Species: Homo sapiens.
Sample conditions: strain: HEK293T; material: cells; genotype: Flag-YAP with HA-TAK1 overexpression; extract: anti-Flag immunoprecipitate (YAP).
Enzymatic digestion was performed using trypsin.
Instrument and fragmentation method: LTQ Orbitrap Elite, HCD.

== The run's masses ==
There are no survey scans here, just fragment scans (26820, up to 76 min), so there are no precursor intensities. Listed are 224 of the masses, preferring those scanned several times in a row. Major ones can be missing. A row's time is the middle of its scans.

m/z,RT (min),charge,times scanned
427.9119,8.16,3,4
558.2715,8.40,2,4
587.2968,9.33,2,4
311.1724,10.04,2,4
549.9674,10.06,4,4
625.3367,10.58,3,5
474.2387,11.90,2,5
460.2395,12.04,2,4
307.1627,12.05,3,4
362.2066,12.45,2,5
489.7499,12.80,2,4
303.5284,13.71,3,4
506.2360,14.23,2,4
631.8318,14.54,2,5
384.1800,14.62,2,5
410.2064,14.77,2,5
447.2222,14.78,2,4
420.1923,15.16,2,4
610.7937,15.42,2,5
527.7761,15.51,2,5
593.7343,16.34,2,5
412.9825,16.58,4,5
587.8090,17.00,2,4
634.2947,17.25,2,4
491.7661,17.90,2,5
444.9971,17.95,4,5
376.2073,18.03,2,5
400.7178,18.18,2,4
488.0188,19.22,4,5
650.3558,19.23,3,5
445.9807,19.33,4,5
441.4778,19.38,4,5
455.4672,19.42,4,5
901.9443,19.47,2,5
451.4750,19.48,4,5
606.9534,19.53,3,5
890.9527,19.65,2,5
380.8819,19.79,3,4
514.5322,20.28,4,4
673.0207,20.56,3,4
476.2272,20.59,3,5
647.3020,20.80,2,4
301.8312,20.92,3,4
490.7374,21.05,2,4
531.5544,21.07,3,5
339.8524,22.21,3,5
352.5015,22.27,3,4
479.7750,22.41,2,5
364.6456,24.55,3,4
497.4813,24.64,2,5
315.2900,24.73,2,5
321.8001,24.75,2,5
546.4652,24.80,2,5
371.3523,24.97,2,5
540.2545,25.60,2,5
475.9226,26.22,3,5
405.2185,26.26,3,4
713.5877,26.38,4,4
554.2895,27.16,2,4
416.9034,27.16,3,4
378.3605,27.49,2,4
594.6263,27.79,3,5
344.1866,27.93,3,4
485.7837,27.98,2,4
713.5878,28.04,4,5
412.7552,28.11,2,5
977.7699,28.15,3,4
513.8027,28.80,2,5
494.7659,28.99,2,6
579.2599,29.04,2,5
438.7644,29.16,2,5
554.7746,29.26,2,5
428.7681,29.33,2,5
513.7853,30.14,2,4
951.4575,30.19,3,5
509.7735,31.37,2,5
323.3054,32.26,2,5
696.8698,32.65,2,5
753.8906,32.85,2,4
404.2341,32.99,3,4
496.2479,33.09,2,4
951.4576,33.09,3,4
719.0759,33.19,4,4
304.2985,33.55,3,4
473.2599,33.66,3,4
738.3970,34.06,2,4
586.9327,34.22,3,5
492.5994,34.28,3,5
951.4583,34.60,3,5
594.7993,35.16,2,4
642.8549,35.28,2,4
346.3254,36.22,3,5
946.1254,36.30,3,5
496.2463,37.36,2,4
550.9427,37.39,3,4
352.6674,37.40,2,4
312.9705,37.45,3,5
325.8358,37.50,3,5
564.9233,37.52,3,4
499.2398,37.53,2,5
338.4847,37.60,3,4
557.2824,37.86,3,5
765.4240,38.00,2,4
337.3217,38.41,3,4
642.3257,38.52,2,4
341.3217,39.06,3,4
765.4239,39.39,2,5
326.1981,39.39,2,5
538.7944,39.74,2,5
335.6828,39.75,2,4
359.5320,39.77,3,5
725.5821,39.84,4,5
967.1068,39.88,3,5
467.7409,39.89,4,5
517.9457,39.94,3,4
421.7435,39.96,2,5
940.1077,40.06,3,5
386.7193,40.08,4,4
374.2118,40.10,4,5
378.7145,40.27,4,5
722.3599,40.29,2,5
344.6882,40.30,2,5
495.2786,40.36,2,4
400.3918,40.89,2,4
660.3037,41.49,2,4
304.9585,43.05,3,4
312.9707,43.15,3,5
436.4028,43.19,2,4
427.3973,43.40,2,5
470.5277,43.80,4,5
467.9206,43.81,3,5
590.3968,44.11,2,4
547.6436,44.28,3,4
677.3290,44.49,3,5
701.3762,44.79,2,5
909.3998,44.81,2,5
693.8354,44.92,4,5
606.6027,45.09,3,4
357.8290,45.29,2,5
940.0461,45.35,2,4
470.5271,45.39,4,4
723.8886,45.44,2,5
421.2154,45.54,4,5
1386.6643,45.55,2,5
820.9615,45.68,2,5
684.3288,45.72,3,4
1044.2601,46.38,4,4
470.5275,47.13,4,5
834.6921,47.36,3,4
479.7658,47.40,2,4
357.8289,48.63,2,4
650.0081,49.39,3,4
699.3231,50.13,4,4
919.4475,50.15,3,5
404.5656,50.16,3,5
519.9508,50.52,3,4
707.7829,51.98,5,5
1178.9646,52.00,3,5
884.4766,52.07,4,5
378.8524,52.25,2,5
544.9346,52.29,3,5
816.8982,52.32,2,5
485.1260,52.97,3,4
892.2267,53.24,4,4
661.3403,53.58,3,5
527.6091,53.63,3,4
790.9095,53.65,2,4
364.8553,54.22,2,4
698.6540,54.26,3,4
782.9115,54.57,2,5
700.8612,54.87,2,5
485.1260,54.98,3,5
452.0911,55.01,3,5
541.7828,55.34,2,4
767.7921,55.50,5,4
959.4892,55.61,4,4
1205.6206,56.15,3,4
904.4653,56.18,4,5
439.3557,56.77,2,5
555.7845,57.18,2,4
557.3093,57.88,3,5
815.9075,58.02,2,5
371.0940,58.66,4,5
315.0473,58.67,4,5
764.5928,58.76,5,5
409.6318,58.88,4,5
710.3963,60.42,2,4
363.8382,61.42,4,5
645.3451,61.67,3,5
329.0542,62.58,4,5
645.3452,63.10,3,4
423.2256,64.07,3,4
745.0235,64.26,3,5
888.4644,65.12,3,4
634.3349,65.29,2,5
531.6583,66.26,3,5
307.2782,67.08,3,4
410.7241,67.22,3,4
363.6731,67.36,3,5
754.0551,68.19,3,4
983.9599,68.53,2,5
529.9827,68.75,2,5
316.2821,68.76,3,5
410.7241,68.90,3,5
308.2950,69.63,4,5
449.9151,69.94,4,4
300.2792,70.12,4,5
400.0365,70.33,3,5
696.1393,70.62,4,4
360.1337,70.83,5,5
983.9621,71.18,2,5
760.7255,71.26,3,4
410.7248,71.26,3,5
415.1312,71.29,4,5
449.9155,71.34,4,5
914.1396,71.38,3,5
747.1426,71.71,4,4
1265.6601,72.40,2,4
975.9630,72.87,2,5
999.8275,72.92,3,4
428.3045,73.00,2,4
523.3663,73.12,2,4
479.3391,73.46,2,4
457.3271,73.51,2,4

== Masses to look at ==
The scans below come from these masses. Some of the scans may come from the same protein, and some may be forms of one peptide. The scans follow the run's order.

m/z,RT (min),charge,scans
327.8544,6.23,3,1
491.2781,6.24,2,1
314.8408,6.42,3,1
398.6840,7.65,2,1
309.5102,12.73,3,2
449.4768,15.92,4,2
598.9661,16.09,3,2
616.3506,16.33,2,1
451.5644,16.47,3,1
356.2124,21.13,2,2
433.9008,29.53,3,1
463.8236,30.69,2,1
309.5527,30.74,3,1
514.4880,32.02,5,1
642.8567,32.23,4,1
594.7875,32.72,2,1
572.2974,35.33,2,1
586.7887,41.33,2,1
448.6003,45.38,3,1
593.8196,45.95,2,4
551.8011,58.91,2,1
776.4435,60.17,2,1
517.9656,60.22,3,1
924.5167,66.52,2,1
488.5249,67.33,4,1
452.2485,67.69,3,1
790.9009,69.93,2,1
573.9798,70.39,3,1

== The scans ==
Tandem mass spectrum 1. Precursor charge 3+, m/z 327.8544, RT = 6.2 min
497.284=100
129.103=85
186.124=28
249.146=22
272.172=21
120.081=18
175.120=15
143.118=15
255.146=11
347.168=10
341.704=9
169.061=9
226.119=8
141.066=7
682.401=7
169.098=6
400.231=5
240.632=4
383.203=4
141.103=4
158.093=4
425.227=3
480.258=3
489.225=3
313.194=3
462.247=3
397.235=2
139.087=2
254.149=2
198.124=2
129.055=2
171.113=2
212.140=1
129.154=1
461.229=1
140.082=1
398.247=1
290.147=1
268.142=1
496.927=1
Peak annotations:
y1 +R: 175.120
y2 +P: 272.172
y3 +Q: 400.231
y4 +P: 497.284
y4 2+: 249.146
y5 2+ +K: 313.194
y6 +G: 682.401
y6 2+: 341.704
y7 2+ +L: 398.247
y1-NH3: 158.093
y2-NH3: 255.146
y3-NH3: 383.203
y4-NH3: 480.258
y4-NH3 2+: 240.632
b2-H2O: 169.061
internal GL-CO: 143.118
internal GL: 171.113
internal GK: 186.124
internal PQ-CO: 198.124
internal PQ: 226.119
Candidate sequences:
- EGLGKPQPR (confidence 99%)

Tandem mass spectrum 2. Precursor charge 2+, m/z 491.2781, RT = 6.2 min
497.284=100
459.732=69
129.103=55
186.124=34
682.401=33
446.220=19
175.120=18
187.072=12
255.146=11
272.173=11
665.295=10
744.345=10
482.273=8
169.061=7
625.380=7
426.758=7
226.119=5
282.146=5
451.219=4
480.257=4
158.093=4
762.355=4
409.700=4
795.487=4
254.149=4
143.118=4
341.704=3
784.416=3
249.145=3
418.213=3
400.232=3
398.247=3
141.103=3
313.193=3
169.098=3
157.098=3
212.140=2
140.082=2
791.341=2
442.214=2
The same neutral mass as scan 1, at another charge and at about the same time. The peaks in common include scan 1's y2, y3, y4, y4 2+, y5 2+, y6, y6 2+ and y7 2+.
Peak annotations:
y1 +R: 175.120
y2 +P: 272.173
y3 +Q: 400.232
y4 +P: 497.284
y4 2+: 249.145
y5 +K: 625.380
y5 2+: 313.193
y6 +G: 682.401
y6 2+: 341.704
y7 +L: 795.487
y7 2+: 398.247
y8 2+ +G: 426.758
b2 +EG: 187.072
y1-NH3: 158.093
y2-NH3: 255.146
y4-NH3: 480.257
b2-H2O: 169.061
b3-H2O: 282.146
precursor-H2O 2+: 482.273
internal GK: 186.124
internal PQ: 226.119
Candidate sequences:
- EGLGKPQPR (confidence 99%)

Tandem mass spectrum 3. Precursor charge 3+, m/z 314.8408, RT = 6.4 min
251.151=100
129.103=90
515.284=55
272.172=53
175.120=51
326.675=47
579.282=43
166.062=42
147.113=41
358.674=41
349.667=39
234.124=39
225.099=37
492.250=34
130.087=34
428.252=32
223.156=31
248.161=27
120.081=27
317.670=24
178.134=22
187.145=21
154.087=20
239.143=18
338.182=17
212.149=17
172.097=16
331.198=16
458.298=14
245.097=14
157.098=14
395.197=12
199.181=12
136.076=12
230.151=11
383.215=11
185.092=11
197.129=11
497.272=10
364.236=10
Peak annotations:
y1 +K: 147.113
y2 +T: 248.161
y3 +M(ox): 395.197
y4 +P: 492.250
y5 +S: 579.282
y6 2+ +H: 358.674
b3 +LLH: 364.236
y1-H2O: 129.103
y1-NH3: 130.087
y2-H2O: 230.151
y3-CH4SO: 331.198
y4-CH4SO: 428.252
y5-CH4SO: 515.284
y6-CH4SO 2+: 326.675
y6-H2O 2+: 349.667
a2: 199.181
internal LHS: 338.182
Candidate sequences:
- LLHSPM(ox)TK (confidence 99%)

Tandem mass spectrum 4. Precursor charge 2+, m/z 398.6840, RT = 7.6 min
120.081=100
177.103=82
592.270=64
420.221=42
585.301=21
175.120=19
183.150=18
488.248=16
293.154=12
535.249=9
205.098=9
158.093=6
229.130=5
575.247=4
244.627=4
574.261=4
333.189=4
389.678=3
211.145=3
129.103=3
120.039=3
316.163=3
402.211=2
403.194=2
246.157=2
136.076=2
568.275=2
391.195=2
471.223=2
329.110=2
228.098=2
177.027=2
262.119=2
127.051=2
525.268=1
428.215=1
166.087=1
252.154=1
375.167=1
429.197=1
Peak annotations:
y1 +R: 175.120
y2 +A: 246.157
y3 +S: 333.189
y4 +S: 420.221
y5 +D: 535.249
y6 +G: 592.270
b2 +GF: 205.098
b3 +G: 262.119
y1-NH3: 158.093
y2-NH3: 229.130
y3-NH3: 316.163
y4-H2O: 402.211
y4-NH3: 403.194
y6-H2O: 574.261
y6-NH3: 575.247
a2: 177.103
precursor-H2O 2+: 389.678
F immonium: 120.081
Candidate sequences:
- GFGDSSAR (confidence 99%)

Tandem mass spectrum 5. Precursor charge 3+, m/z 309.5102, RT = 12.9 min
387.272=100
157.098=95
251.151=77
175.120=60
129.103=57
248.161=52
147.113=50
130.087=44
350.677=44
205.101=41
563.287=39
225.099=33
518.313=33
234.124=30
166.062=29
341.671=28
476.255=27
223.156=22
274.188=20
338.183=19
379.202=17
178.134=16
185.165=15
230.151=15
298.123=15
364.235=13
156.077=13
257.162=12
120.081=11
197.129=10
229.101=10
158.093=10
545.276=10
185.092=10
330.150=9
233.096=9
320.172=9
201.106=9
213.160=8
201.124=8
Relative to scan 3, this peptide measures about 15.99 Da lighter. Recurring here: scan 3's b3, y1 and y2. Moved by the same mass, divided by the ion's charge: scan 3's y3 to 379.202, y4 to 476.255, y5 to 563.287, y6 2+ to 350.677.
Peak annotations:
y1 +K: 147.113
y2 +T: 248.161
y3 +M: 379.202
y4 +P: 476.255
y5 +S: 563.287
y6 2+ +H: 350.677
b3 +LLH: 364.235
y1-H2O: 129.103
y1-NH3: 130.087
y2-H2O: 230.151
y5-H2O: 545.276
y6-H2O 2+: 341.671
internal LHS-H2O: 320.172
internal PMT: 330.150
internal LHS: 338.183
Candidate sequences:
- LLHSPMTK (confidence 99%)

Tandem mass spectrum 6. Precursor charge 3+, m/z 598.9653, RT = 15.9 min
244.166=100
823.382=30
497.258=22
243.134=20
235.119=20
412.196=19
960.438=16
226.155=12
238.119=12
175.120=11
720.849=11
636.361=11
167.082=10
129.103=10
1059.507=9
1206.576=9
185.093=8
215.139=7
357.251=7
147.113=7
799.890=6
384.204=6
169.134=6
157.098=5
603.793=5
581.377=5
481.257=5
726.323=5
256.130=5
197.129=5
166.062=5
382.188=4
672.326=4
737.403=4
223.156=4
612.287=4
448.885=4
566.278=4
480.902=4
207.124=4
Peak annotations:
y1 +R: 175.120
y4 +HAN: 497.258
y5 +D: 612.287
y6 +N: 726.323
y7 +P: 823.382
y7 2+: 412.196
y8 +H: 960.438
y9 +V: 1059.507
y10 +F: 1206.576
y10 2+: 603.793
y11 2+ +H: 672.326
y12 2+ +P: 720.849
y14 2+ +SA: 799.890
b2 +VP: 197.129
a2: 169.134
internal PSA-H2O: 238.119
internal PSA: 256.130
internal PHF: 382.188
internal HFV: 384.204
internal PHFV: 481.257
Candidate sequences:
- VPSAPHFVHPNDHANR (confidence 99%)

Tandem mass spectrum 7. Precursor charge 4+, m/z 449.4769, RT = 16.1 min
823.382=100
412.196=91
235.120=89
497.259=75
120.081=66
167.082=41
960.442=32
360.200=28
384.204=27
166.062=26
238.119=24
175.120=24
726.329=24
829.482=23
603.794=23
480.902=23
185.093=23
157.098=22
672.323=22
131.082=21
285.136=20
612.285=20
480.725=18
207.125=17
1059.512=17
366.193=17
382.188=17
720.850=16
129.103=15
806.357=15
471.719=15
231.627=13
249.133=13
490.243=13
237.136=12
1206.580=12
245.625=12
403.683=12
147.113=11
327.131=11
Same neutral mass as scan 6, at another charge and at about the same time. The peaks in common include scan 6's y7, y7 2+, y8, y9, y10, y10 2+, y11 2+ and y12 2+.
Peak annotations:
y1 +R: 175.120
y3 +AN: 360.200
y4 +H: 497.259
y4 2+: 249.133
y5 +D: 612.285
y6 +N: 726.329
y7 +P: 823.382
y7 2+: 412.196
y8 +H: 960.442
y8 2+: 480.725
y9 +V: 1059.512
y10 +F: 1206.580
y10 2+: 603.794
y11 2+ +H: 672.323
y12 2+ +P: 720.850
y12 3+: 480.902
y7-NH3: 806.357
y7-NH3 2+: 403.683
y8-H2O 2+: 471.719
internal PS-CO: 157.098
internal PS-H2O: 167.082
internal PS: 185.093
internal PH-CO: 207.125
internal PH: 235.120
internal VH: 237.136
internal HF: 285.136
internal PND: 327.131
internal PHF: 382.188
internal HFV: 384.204
internal PSAPH: 490.243
F immonium: 120.081
Candidate sequences:
- VPSAPHFVHPNDHANR (confidence 99%)

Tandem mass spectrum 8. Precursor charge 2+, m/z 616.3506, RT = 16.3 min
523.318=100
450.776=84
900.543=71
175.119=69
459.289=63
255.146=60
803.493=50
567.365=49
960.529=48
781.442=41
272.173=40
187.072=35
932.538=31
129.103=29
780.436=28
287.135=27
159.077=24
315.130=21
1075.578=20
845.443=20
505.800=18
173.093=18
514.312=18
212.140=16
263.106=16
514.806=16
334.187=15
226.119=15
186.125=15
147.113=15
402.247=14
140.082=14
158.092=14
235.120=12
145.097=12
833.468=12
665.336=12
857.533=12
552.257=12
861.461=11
Peak annotations:
y1 +R: 175.119
y2 +P: 272.173
y5 +PVV: 567.365
y8 2+ +PPR: 459.289
y9 2+ +Q: 523.318
b2 +GE: 187.072
b3 +Q: 315.130
b6 +PPR: 665.336
b8 +PV: 861.461
b9 +V: 960.529
y1-NH3: 158.092
y2-NH3: 255.146
y7-NH3: 803.493
y7-NH3 2+: 402.247
y8-NH3: 900.543
y8-NH3 2+: 450.776
y9-NH3 2+: 514.806
a2: 159.077
a3: 287.135
a8: 833.468
a9: 932.538
internal QP: 226.119
Candidate sequences:
- GEQPPRPVVPR (confidence 99%)

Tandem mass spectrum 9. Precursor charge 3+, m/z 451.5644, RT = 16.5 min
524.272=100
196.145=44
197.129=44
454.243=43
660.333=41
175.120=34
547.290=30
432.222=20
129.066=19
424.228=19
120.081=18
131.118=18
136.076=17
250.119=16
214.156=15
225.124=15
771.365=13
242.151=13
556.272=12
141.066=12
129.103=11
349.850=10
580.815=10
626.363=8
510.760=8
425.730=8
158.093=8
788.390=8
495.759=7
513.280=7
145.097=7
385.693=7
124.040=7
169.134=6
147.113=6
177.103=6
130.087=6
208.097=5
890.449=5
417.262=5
Peak annotations: no assignments
Candidate sequences: not identified

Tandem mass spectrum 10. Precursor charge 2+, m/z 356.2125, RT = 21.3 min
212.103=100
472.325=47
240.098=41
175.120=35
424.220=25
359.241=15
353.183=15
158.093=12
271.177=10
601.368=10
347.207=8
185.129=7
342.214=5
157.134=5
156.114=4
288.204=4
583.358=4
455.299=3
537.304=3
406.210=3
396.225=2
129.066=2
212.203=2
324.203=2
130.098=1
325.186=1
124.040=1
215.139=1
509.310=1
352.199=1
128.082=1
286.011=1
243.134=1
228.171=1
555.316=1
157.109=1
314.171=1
Peak annotations: no assignments
Candidate sequences: unidentified

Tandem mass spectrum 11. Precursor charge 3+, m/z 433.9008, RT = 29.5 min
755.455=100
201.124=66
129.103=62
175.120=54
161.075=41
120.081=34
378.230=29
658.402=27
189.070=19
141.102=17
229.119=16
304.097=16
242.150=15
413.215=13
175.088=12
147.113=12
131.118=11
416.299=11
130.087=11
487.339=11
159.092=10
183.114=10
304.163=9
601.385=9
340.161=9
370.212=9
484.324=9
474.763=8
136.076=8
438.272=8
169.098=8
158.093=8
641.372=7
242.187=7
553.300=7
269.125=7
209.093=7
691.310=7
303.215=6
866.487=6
Peak annotations:
y1 +R: 175.120
y2 +K: 303.215
y3 +L: 416.299
y4 +A: 487.339
y5 +N: 601.385
y6 +G: 658.402
y7 +P: 755.455
y7 2+: 378.230
b2 +GM: 189.070
b3 +D: 304.097
y1-NH3: 158.093
y6-NH3: 641.372
y8-NH3: 866.487
a2: 161.075
internal DL-CO: 201.124
internal DL: 229.119
internal LQ: 242.150
internal LK: 242.187
internal PGN: 269.125
internal PGNA: 340.161
Candidate sequences:
- GMDLQPGNALKR (confidence 99%)

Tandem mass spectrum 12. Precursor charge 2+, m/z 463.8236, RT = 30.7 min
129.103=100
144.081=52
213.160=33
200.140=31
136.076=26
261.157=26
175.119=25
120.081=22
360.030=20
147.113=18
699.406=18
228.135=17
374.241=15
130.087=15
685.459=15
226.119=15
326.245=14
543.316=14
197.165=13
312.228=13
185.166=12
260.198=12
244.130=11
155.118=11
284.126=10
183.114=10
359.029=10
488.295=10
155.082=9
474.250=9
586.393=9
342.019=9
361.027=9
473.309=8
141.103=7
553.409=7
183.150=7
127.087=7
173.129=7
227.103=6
Peak annotations:
y1 +K: 147.113
y2 +N: 261.157
y3 +L: 374.241
y4 +V: 473.309
y5 +L: 586.393
y6 +V: 685.459
b5: 553.409
y1-H2O: 129.103
y1-NH3: 130.087
y2-NH3: 244.130
Candidate sequences:
- KLVLVLNK (confidence 99%)

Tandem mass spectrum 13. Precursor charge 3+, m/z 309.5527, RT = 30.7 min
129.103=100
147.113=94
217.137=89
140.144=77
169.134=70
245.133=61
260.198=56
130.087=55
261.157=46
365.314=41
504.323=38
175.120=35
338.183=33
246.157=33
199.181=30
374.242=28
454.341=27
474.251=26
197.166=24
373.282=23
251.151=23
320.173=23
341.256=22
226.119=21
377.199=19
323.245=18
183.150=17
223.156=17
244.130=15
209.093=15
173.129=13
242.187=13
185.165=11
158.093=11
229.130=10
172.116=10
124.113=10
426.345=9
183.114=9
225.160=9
The same neutral mass as scan 12, in a different charge state and at about the same time. The peaks in common include that scan's y1, y2 and y3.
Peak annotations:
y1 +K: 147.113
y2 +N: 261.157
y3 +L: 374.242
b2 +KL: 242.187
b3 +V: 341.256
b4 +L: 454.341
y1-H2O: 129.103
y1-NH3: 130.087
y2-NH3: 244.130
b2-NH3: 225.160
b3-H2O: 323.245
a4: 426.345
Candidate sequences:
- KLVLVLNK (confidence 99%)

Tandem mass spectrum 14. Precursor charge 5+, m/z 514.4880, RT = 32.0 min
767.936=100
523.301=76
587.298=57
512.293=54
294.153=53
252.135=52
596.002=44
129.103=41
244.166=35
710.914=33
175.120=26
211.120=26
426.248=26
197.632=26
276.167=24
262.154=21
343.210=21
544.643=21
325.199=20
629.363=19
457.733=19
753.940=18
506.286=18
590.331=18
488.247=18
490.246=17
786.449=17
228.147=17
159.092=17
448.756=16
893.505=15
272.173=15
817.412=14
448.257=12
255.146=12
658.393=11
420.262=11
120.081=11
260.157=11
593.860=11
Peak annotations:
y1 +R: 175.120
y2 +P: 272.173
y3 +A: 343.210
y4 +M(ox): 490.246
y5 +P: 587.298
y5 2+: 294.153
b2 +AR: 228.147
b3 +P: 325.199
b5 2+ +PP: 260.157
b11 2+: 593.860
b13 2+ +PH: 710.914
b14 2+ +N: 767.936
b14 3+: 512.293
b15 3+ +P: 544.643
b17 2+ +PG: 893.505
b17 3+: 596.002
y2-NH3: 255.146
y4-CH4SO: 426.248
y5-CH4SO: 523.301
y5-CH4SO 2+: 262.154
b2-NH3: 211.120
internal PPG: 252.135
internal PPGPV: 448.257
Candidate sequences:
- ARPPPPSTLLRPHNPPGPVPM(ox)APR (confidence 98%)

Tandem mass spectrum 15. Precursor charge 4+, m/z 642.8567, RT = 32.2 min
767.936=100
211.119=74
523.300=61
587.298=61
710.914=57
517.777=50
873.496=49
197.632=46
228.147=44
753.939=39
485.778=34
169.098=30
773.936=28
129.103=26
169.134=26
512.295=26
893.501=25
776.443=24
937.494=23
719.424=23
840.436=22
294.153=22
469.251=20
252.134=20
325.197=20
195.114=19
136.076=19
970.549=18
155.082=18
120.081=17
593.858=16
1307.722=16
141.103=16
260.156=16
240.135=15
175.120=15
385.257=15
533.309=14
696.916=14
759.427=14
The same neutral mass as scan 14, at another charge and at about the same time. The peaks in common include scan 14's b11 2+, b13 2+, b14 2+, b14 3+, b17 2+, y1, y5 and y5 2+.
Peak annotations:
y1 +R: 175.120
y5: 587.298
y5 2+: 294.153
y8 +GPV: 840.436
y9 +P: 937.494
y9 2+: 469.251
y10 2+ +P: 517.777
b2 +AR: 228.147
b3 +P: 325.197
b5 2+ +PP: 260.156
b11 2+: 593.858
b13 2+ +PH: 710.914
b14 2+ +N: 767.936
b14 3+: 512.295
b17 2+ +PPG: 893.501
y5-CH4SO: 523.300
y7-CH4SO: 719.424
y8-CH4SO: 776.443
y9-CH4SO: 873.496
y10-CH4SO: 970.549
y10-CH4SO 2+: 485.778
b2-NH3: 211.119
b14-NH3 2+: 759.427
internal AP-CO: 141.103
internal PG: 155.082
internal AP: 169.098
internal PP: 195.114
internal PPG: 252.134
Candidate sequences:
- ARPPPPSTLLRPHNPPGPVPM(ox)APR (confidence 90%)

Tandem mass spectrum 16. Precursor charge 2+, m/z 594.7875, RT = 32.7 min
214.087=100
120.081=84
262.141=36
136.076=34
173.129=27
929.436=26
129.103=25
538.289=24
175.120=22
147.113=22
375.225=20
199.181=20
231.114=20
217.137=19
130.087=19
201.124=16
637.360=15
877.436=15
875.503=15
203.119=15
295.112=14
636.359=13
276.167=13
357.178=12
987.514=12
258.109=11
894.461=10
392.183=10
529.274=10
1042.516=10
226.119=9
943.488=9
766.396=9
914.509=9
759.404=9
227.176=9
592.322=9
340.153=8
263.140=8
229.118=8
Peak annotations:
y1 +K: 147.113
y2 +D: 262.141
y3 +L: 375.225
y4 +Y: 538.289
y5 +V: 637.360
y6 +E: 766.396
y7 +Q: 894.461
b2 +FM(ox): 295.112
y1-H2O: 129.103
y1-NH3: 130.087
y7-NH3: 877.436
b2-CH4SO: 231.114
internal QEV: 357.178
internal EVY: 392.183
F immonium: 120.081
Y immonium: 136.076
Candidate sequences:
- FM(ox)QEVYLDK (confidence 99%)

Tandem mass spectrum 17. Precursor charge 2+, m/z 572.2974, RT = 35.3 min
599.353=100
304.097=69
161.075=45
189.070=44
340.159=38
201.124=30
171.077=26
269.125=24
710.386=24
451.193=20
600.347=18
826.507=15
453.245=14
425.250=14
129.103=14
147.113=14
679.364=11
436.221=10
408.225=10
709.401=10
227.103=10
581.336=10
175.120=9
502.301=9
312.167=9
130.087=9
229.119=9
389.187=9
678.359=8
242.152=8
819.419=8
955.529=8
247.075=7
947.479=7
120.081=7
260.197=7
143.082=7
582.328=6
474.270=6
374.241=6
Against scan 11, this peptide measures about 156.10 Da lighter. Recurring here: that scan's b2 and b3. Moved by the same mass: that scan's y2 to 147.113 (y1 here), y3 to 260.197 (y2 here), y6 to 502.301 (y5 here), y7 to 599.353 (y6 here).
Peak annotations:
y1 +K: 147.113
y2 +L: 260.197
y5 +GNA: 502.301
y6 +P: 599.353
y9 +DLQ: 955.529
b2 +GM: 189.070
b3 +D: 304.097
y1-H2O: 129.103
y1-NH3: 130.087
y6-NH3: 582.328
y7-NH3: 710.386
a2: 161.075
internal DL-CO: 201.124
internal DL: 229.119
internal LQ: 242.152
internal MD: 247.075
internal PGN: 269.125
internal PGNAL: 453.245
Candidate sequences:
- GMDLQPGNALK (confidence 99%)

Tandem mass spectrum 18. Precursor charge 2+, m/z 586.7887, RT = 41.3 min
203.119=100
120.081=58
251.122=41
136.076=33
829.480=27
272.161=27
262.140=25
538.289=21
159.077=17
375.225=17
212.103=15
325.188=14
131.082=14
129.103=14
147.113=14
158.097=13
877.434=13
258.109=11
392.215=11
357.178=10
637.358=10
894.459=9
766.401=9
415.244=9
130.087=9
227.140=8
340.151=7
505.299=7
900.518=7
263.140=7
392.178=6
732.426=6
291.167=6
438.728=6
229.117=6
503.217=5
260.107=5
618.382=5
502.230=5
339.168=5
Compared with scan 16, this peptide measures about 16.00 Da lighter. The peaks in common include scan 16's y1, y2, y3, y4, y5, y6 and y7.
Peak annotations:
y1 +K: 147.113
y2 +D: 262.140
y3 +L: 375.225
y4 +Y: 538.289
y5 +V: 637.358
y6 +E: 766.401
y7 +Q: 894.459
y1-H2O: 129.103
y1-NH3: 130.087
y7-NH3: 877.434
y7-H2O 2+: 438.728
a2: 251.122
internal EV: 229.117
internal QE: 258.109
internal MQ: 260.107
internal VY: 263.140
internal QEV-H2O: 339.168
internal QEV: 357.178
F immonium: 120.081
Y immonium: 136.076
Candidate sequences:
- FMQEVYLDK (confidence 99%)
Probable second peptide in the scan: SALAPNLLTSGK/2 at m/z 586.34, with b2 159.077, b3 272.161, y3 291.167, y4 392.215, y5 505.299, y6 618.382, y7 732.426, y8 829.480, y9 900.518

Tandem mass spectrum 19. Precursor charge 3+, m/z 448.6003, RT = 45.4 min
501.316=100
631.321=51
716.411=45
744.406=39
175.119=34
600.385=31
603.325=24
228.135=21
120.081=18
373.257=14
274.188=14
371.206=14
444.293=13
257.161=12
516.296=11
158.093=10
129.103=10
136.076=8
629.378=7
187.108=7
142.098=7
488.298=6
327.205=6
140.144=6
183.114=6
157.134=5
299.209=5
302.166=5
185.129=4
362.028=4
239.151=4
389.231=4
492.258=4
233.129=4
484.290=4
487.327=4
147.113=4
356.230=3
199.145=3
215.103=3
Peak annotations:
y1 +R: 175.119
y2 +V: 274.188
y3 +V: 373.257
y4 +A: 444.293
y5 +G: 501.316
y6 +V: 600.385
b2 +DV: 215.103
b3 +R: 371.206
b5 +PY: 631.321
b6 +I: 744.406
y1-NH3: 158.093
y2-NH3: 257.161
y3-NH3: 356.230
y5-NH3: 484.290
a2: 187.108
a5: 603.325
a6: 716.411
internal VV: 199.145
internal VGA: 228.135
internal VGAV: 327.205
internal VRPY: 516.296
Y immonium: 136.076
Candidate sequences:
- DVRPYIVGAVVR (confidence 99%)

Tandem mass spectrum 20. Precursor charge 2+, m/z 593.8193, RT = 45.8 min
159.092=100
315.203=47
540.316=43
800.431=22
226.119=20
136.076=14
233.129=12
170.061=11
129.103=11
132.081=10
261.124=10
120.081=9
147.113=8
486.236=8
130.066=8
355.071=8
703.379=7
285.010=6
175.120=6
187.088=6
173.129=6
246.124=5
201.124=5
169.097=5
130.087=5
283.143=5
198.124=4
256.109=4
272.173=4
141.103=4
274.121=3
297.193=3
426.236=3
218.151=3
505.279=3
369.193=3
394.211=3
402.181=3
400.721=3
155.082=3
Peak annotations:
y1 +K: 147.113
y2 +A: 218.151
y3 +P: 315.203
y5 +PQ: 540.316
y6 +Y: 703.379
y7 +P: 800.431
y7 2+: 400.721
b2 +IS: 201.124
y1-H2O: 129.103
y1-NH3: 130.087
y3-H2O: 297.193
y4-NH3: 426.236
b3-H2O: 369.193
a2: 173.129
internal PA-CO: 141.103
internal PA: 169.097
internal PQ-CO: 198.124
internal PQ: 226.119
internal PY-CO: 233.129
internal SW-CO: 246.124
internal SW-H2O: 256.109
internal PY: 261.124
internal SW: 274.121
internal PQPA: 394.211
internal PYPQ: 486.236
Y immonium: 136.076
W immonium: 159.092
Candidate sequences:
- ISWPYPQPAK (confidence 99%)

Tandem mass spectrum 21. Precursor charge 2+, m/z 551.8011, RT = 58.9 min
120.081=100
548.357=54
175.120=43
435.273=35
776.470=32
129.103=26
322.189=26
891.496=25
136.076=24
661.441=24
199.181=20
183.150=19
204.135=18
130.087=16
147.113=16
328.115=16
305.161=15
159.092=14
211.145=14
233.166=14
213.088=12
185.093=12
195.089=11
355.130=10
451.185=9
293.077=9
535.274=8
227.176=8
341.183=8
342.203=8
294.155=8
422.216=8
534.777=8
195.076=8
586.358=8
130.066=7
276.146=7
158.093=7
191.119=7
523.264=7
Peak annotations:
y1 +R: 175.120
y2 +F: 322.189
y3 +L: 435.273
y4 +L: 548.357
y5 +I: 661.441
y6 +D: 776.470
y7 +D: 891.496
y1-NH3: 158.093
y2-NH3: 305.161
b2-NH3: 195.076
internal PD-CO: 185.093
internal IL-CO: 199.181
internal PD: 213.088
internal IL: 227.176
internal PDD: 328.115
internal DIL: 342.203
F immonium: 120.081
Candidate sequences:
- NPDDILLFR (confidence 99%)

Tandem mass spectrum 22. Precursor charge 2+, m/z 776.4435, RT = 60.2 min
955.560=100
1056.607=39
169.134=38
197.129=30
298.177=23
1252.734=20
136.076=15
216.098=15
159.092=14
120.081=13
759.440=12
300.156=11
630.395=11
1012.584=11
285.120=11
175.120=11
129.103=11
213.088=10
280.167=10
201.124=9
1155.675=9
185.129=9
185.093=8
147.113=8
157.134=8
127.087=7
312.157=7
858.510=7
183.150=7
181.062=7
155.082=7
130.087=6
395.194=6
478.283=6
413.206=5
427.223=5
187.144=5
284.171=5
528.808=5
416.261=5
Peak annotations:
y1 +R: 175.120
y3 +LQ: 416.261
y5 +TI: 630.395
y6 +E: 759.440
y7 +V: 858.510
y8 +P: 955.560
y8 2+: 478.283
y9 +T: 1056.607
y9 2+: 528.808
y10 +V: 1155.675
y11 +P: 1252.734
b2 +LA: 185.129
b3 +D: 300.156
a2: 157.134
internal PV-CO: 169.134
internal DP-CO: 185.093
internal PV: 197.129
internal VT: 201.124
internal DP: 213.088
internal PVT-H2O: 280.167
internal PVT: 298.177
internal DPV: 312.157
internal DPVT: 413.206
internal TPVE: 427.223
Candidate sequences:
- LADPVTPVETILQR (confidence 99%)

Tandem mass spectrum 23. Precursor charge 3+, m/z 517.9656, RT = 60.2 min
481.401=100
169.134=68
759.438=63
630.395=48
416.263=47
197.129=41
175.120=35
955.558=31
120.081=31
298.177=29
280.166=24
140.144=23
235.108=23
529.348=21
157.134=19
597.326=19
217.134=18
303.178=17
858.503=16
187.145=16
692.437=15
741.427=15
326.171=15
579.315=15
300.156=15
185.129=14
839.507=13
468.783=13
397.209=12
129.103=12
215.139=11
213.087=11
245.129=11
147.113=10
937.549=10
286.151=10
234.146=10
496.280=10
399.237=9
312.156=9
Same neutral mass as scan 22, at another charge and at about the same time. Recurring here: scan 22's b2, b3, y1, y3, y5, y6, y7 and y8.
Peak annotations:
y1 +R: 175.120
y2 +Q: 303.178
y3 +L: 416.263
y4 +I: 529.348
y5 +T: 630.395
y6 +E: 759.438
y7 +V: 858.503
y8 +P: 955.558
b2 +LA: 185.129
b3 +D: 300.156
b4 +P: 397.209
b5 +V: 496.280
b6 +T: 597.326
y2-NH3: 286.151
y3-NH3: 399.237
y6-H2O: 741.427
y8-H2O: 937.549
b6-H2O: 579.315
a2: 157.134
internal PV-CO: 169.134
internal TI-CO: 187.145
internal PV: 197.129
internal DP: 213.087
internal TI: 215.139
internal PVT-H2O: 280.166
internal PVT: 298.177
internal DPV: 312.156
internal PVE: 326.171
Candidate sequences:
- LADPVTPVETILQR (confidence 99%)

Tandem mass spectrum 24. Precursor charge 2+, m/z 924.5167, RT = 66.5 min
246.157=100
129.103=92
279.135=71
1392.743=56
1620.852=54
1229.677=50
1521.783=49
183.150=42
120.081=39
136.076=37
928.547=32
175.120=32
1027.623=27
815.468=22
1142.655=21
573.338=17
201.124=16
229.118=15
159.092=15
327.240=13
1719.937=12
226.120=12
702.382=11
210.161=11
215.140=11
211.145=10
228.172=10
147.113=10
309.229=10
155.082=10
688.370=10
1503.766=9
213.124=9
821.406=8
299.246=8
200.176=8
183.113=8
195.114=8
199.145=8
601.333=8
Peak annotations:
y1 +R: 175.120
y2 +A: 246.157
y5 +VLD: 573.338
y6 +E: 702.382
y7 +L: 815.468
y8 +I: 928.547
y9 +V: 1027.623
y10 +D: 1142.655
y11 +S: 1229.677
y12 +Y: 1392.743
y13 +E: 1521.783
y14 +V: 1620.852
y15 +V: 1719.937
b2 +KV: 228.172
b3 +V: 327.240
b7: 821.406
y13-H2O: 1503.766
b2-H2O: 210.161
b2-NH3: 211.145
b3-H2O: 309.229
b5-H2O: 601.333
b6-H2O: 688.370
a2: 200.176
a3: 299.246
internal VV: 199.145
internal VE-CO: 201.124
internal VE: 229.118
Y immonium: 136.076
Candidate sequences:
- KVVEYSDVILEVLDAR (confidence 99%)

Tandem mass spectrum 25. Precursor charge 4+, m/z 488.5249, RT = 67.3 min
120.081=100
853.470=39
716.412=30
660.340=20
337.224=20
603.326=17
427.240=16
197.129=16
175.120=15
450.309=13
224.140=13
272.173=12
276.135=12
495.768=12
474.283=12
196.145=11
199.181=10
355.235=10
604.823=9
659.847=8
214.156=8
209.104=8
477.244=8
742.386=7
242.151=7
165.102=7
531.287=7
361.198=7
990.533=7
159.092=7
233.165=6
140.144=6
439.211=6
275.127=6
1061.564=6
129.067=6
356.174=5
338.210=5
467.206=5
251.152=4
Peak annotations:
y1 +R: 175.120
y2 +W: 361.198
y3 +L: 474.283
y4 +E: 603.326
y5 +L: 716.412
y6 +H: 853.470
y6 2+: 427.240
y7 +H: 990.533
y7 2+: 495.768
y8 +A: 1061.564
y8 2+: 531.287
y9 2+ +F: 604.823
y11 2+ +FQ: 742.386
b2 +QL: 242.151
b3 +L: 355.235
y10-H2O 2+: 659.847
y10-NH3 2+: 660.340
b2-H2O: 224.140
b3-H2O: 337.224
b3-NH3: 338.210
b4-H2O: 450.309
a2: 214.156
internal AH: 209.104
internal HL: 251.152
internal HH: 275.127
internal FQ: 276.135
internal FAH: 356.174
F immonium: 120.081
W immonium: 159.092
Candidate sequences:
- QLLLFQFAHHLELWR (confidence 99%)

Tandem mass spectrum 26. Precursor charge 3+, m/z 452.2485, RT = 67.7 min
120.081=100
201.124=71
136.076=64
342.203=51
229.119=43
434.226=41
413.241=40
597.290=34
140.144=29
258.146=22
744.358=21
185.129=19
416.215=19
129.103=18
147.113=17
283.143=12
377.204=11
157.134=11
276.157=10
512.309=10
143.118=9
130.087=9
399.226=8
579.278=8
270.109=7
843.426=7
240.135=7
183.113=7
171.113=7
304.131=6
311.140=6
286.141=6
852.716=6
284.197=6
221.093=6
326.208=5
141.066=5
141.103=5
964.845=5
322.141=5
Peak annotations:
y1 +K: 147.113
y2 +E: 276.157
y3 +T: 377.204
y4 +G: 434.226
y5 +Y: 597.290
y6 +F: 744.358
y7 +V: 843.426
b2 +DL: 229.119
b3 +L: 342.203
b4 +A: 413.241
b5 +V: 512.309
y1-H2O: 129.103
y1-NH3: 130.087
y2-H2O: 258.146
y4-H2O: 416.215
y5-H2O: 579.278
a2: 201.124
internal AV-CO: 143.118
internal LA-CO: 157.134
internal AV: 171.113
internal LA: 185.129
internal YG: 221.093
internal FY-CO: 283.143
internal LAV: 284.197
internal YGT-H2O: 304.131
internal FY: 311.140
internal YGT: 322.141
F immonium: 120.081
Y immonium: 136.076
Candidate sequences:
- DLLAVVFYGTEK (confidence 99%)

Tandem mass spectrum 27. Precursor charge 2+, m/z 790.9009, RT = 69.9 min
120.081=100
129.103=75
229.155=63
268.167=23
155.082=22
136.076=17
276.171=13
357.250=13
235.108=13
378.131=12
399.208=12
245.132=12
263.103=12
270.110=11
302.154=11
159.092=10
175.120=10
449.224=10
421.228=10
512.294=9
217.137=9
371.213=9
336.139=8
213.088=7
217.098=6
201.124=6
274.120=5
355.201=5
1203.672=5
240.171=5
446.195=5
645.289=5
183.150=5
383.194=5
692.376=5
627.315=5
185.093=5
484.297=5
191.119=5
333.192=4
Peak annotations:
y2 +PL: 229.155
y3 +K: 357.250
y6 +MGF: 692.376
y11: 1203.672
b2 +FD: 263.103
b3 +D: 378.131
b6 +PGL: 645.289
a2: 235.108
internal PGL: 268.167
internal DPG: 270.110
internal GLM: 302.154
internal GFK: 333.192
internal MGF: 336.139
internal DPGL: 383.194
internal PGLM: 399.208
internal LMGF: 449.224
internal PGLML: 512.294
F immonium: 120.081
Candidate sequences:
- FDDPGLMLMGFKPL (confidence 80%)

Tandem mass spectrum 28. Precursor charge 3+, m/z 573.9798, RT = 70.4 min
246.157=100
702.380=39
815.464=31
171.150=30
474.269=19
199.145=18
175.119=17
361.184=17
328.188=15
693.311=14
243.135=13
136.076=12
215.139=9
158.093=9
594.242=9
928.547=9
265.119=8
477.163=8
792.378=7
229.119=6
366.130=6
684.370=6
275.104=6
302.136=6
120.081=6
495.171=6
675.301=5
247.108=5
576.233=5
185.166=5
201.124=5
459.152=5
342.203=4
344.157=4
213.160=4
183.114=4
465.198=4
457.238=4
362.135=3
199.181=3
Against scan 24, this peptide measures about 128.10 Da lighter. The peaks in common include scan 24's y1, y2, y6, y7 and y8. Shifted by that mass: that scan's b3 to 199.145 (b2 here), b7 to 693.311 (b6 here).
Peak annotations:
y1 +R: 175.119
y2 +A: 246.157
y3 +D: 361.184
y4 +L: 474.269
y6 +EV: 702.380
y7 +L: 815.464
y8 +I: 928.547
b2 +VV: 199.145
b3 +E: 328.188
b6 +YSD: 693.311
b7 +V: 792.378
y1-NH3: 158.093
y3-NH3: 344.157
y4-NH3: 457.238
y6-H2O: 684.370
b6-H2O: 675.301
a2: 171.150
internal VI-CO: 185.166
internal VE-CO: 201.124
internal VI: 213.160
internal LE-CO: 215.139
internal VE: 229.119
internal LE: 243.135
internal SDV: 302.136
internal LEV: 342.203
internal YSD: 366.130
internal YSDV: 465.198
internal EYSD: 495.171
Y immonium: 136.076
Candidate sequences:
- VVEYSDVILEVLDAR (confidence 99%)

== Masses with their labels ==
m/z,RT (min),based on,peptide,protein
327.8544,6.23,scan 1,EGLGKPQPR,ZNF48
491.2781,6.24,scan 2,EGLGKPQPR,ZNF48
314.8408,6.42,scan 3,LLHSPM(ox)TK,GNL3L
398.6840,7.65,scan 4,GFGDSSAR,ZNF48
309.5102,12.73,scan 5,LLHSPMTK,GNL3L
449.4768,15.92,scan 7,VPSAPHFVHPNDHANR,GNL3L
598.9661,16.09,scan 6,VPSAPHFVHPNDHANR,GNL3L
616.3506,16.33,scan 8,GEQPPRPVVPR,ZNF48
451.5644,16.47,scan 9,unassigned,-
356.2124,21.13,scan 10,unassigned,-
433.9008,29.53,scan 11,GMDLQPGNALKR,LRRC47
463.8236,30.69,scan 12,KLVLVLNK,GNL3L
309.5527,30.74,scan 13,KLVLVLNK,GNL3L
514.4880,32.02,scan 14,ARPPPPSTLLRPHNPPGPVPM(ox)APR,ZNF48
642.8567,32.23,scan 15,ARPPPPSTLLRPHNPPGPVPM(ox)APR,ZNF48
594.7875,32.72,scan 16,FM(ox)QEVYLDK,GNL3L
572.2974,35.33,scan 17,GMDLQPGNALK,LRRC47
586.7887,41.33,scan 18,FMQEVYLDK,GNL3L
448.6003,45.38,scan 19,DVRPYIVGAVVR,LRRC47
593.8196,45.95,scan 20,ISWPYPQPAK,GNL3L
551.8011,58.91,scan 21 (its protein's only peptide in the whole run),NPDDILLFR,UPF3A (rests on one peptide)
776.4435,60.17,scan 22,LADPVTPVETILQR,GNL3L
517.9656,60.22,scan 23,LADPVTPVETILQR,GNL3L
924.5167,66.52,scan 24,KVVEYSDVILEVLDAR,GNL3L
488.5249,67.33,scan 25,QLLLFQFAHHLELWR,UTP4
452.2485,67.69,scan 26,DLLAVVFYGTEK,XRCC6
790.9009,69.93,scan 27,FDDPGLMLMGFKPL (uncertain),"XRCC6, if the peptide is right"
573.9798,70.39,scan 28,VVEYSDVILEVLDAR,GNL3L

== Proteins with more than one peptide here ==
- Scans 1, 2, 4, 8, 14 and 15: 4 peptides of Zinc finger protein 48 (ZNF48, Q96MX3). These scans cover residues 83-91, 148-155, 244-254 and 506-529 of its 618 residues.
- Scans 3, 5, 6, 7, 12, 13, 16, 18, 20, 22, 23, 24 and 28: 8 peptides of Guanine nucleotide-binding protein-like 3-like protein (GNL3L, Q9NVN8). These scans cover residues 21-30, 40-55, 130-145, 167-174, 289-297, 328-341 and 462-469 of its 582 residues.
- Scans 11, 17 and 19: 3 peptides of Leucine-rich repeat-containing protein 47 (LRRC47, Q8N1G4). These scans cover residues 331-354 of its 583 residues.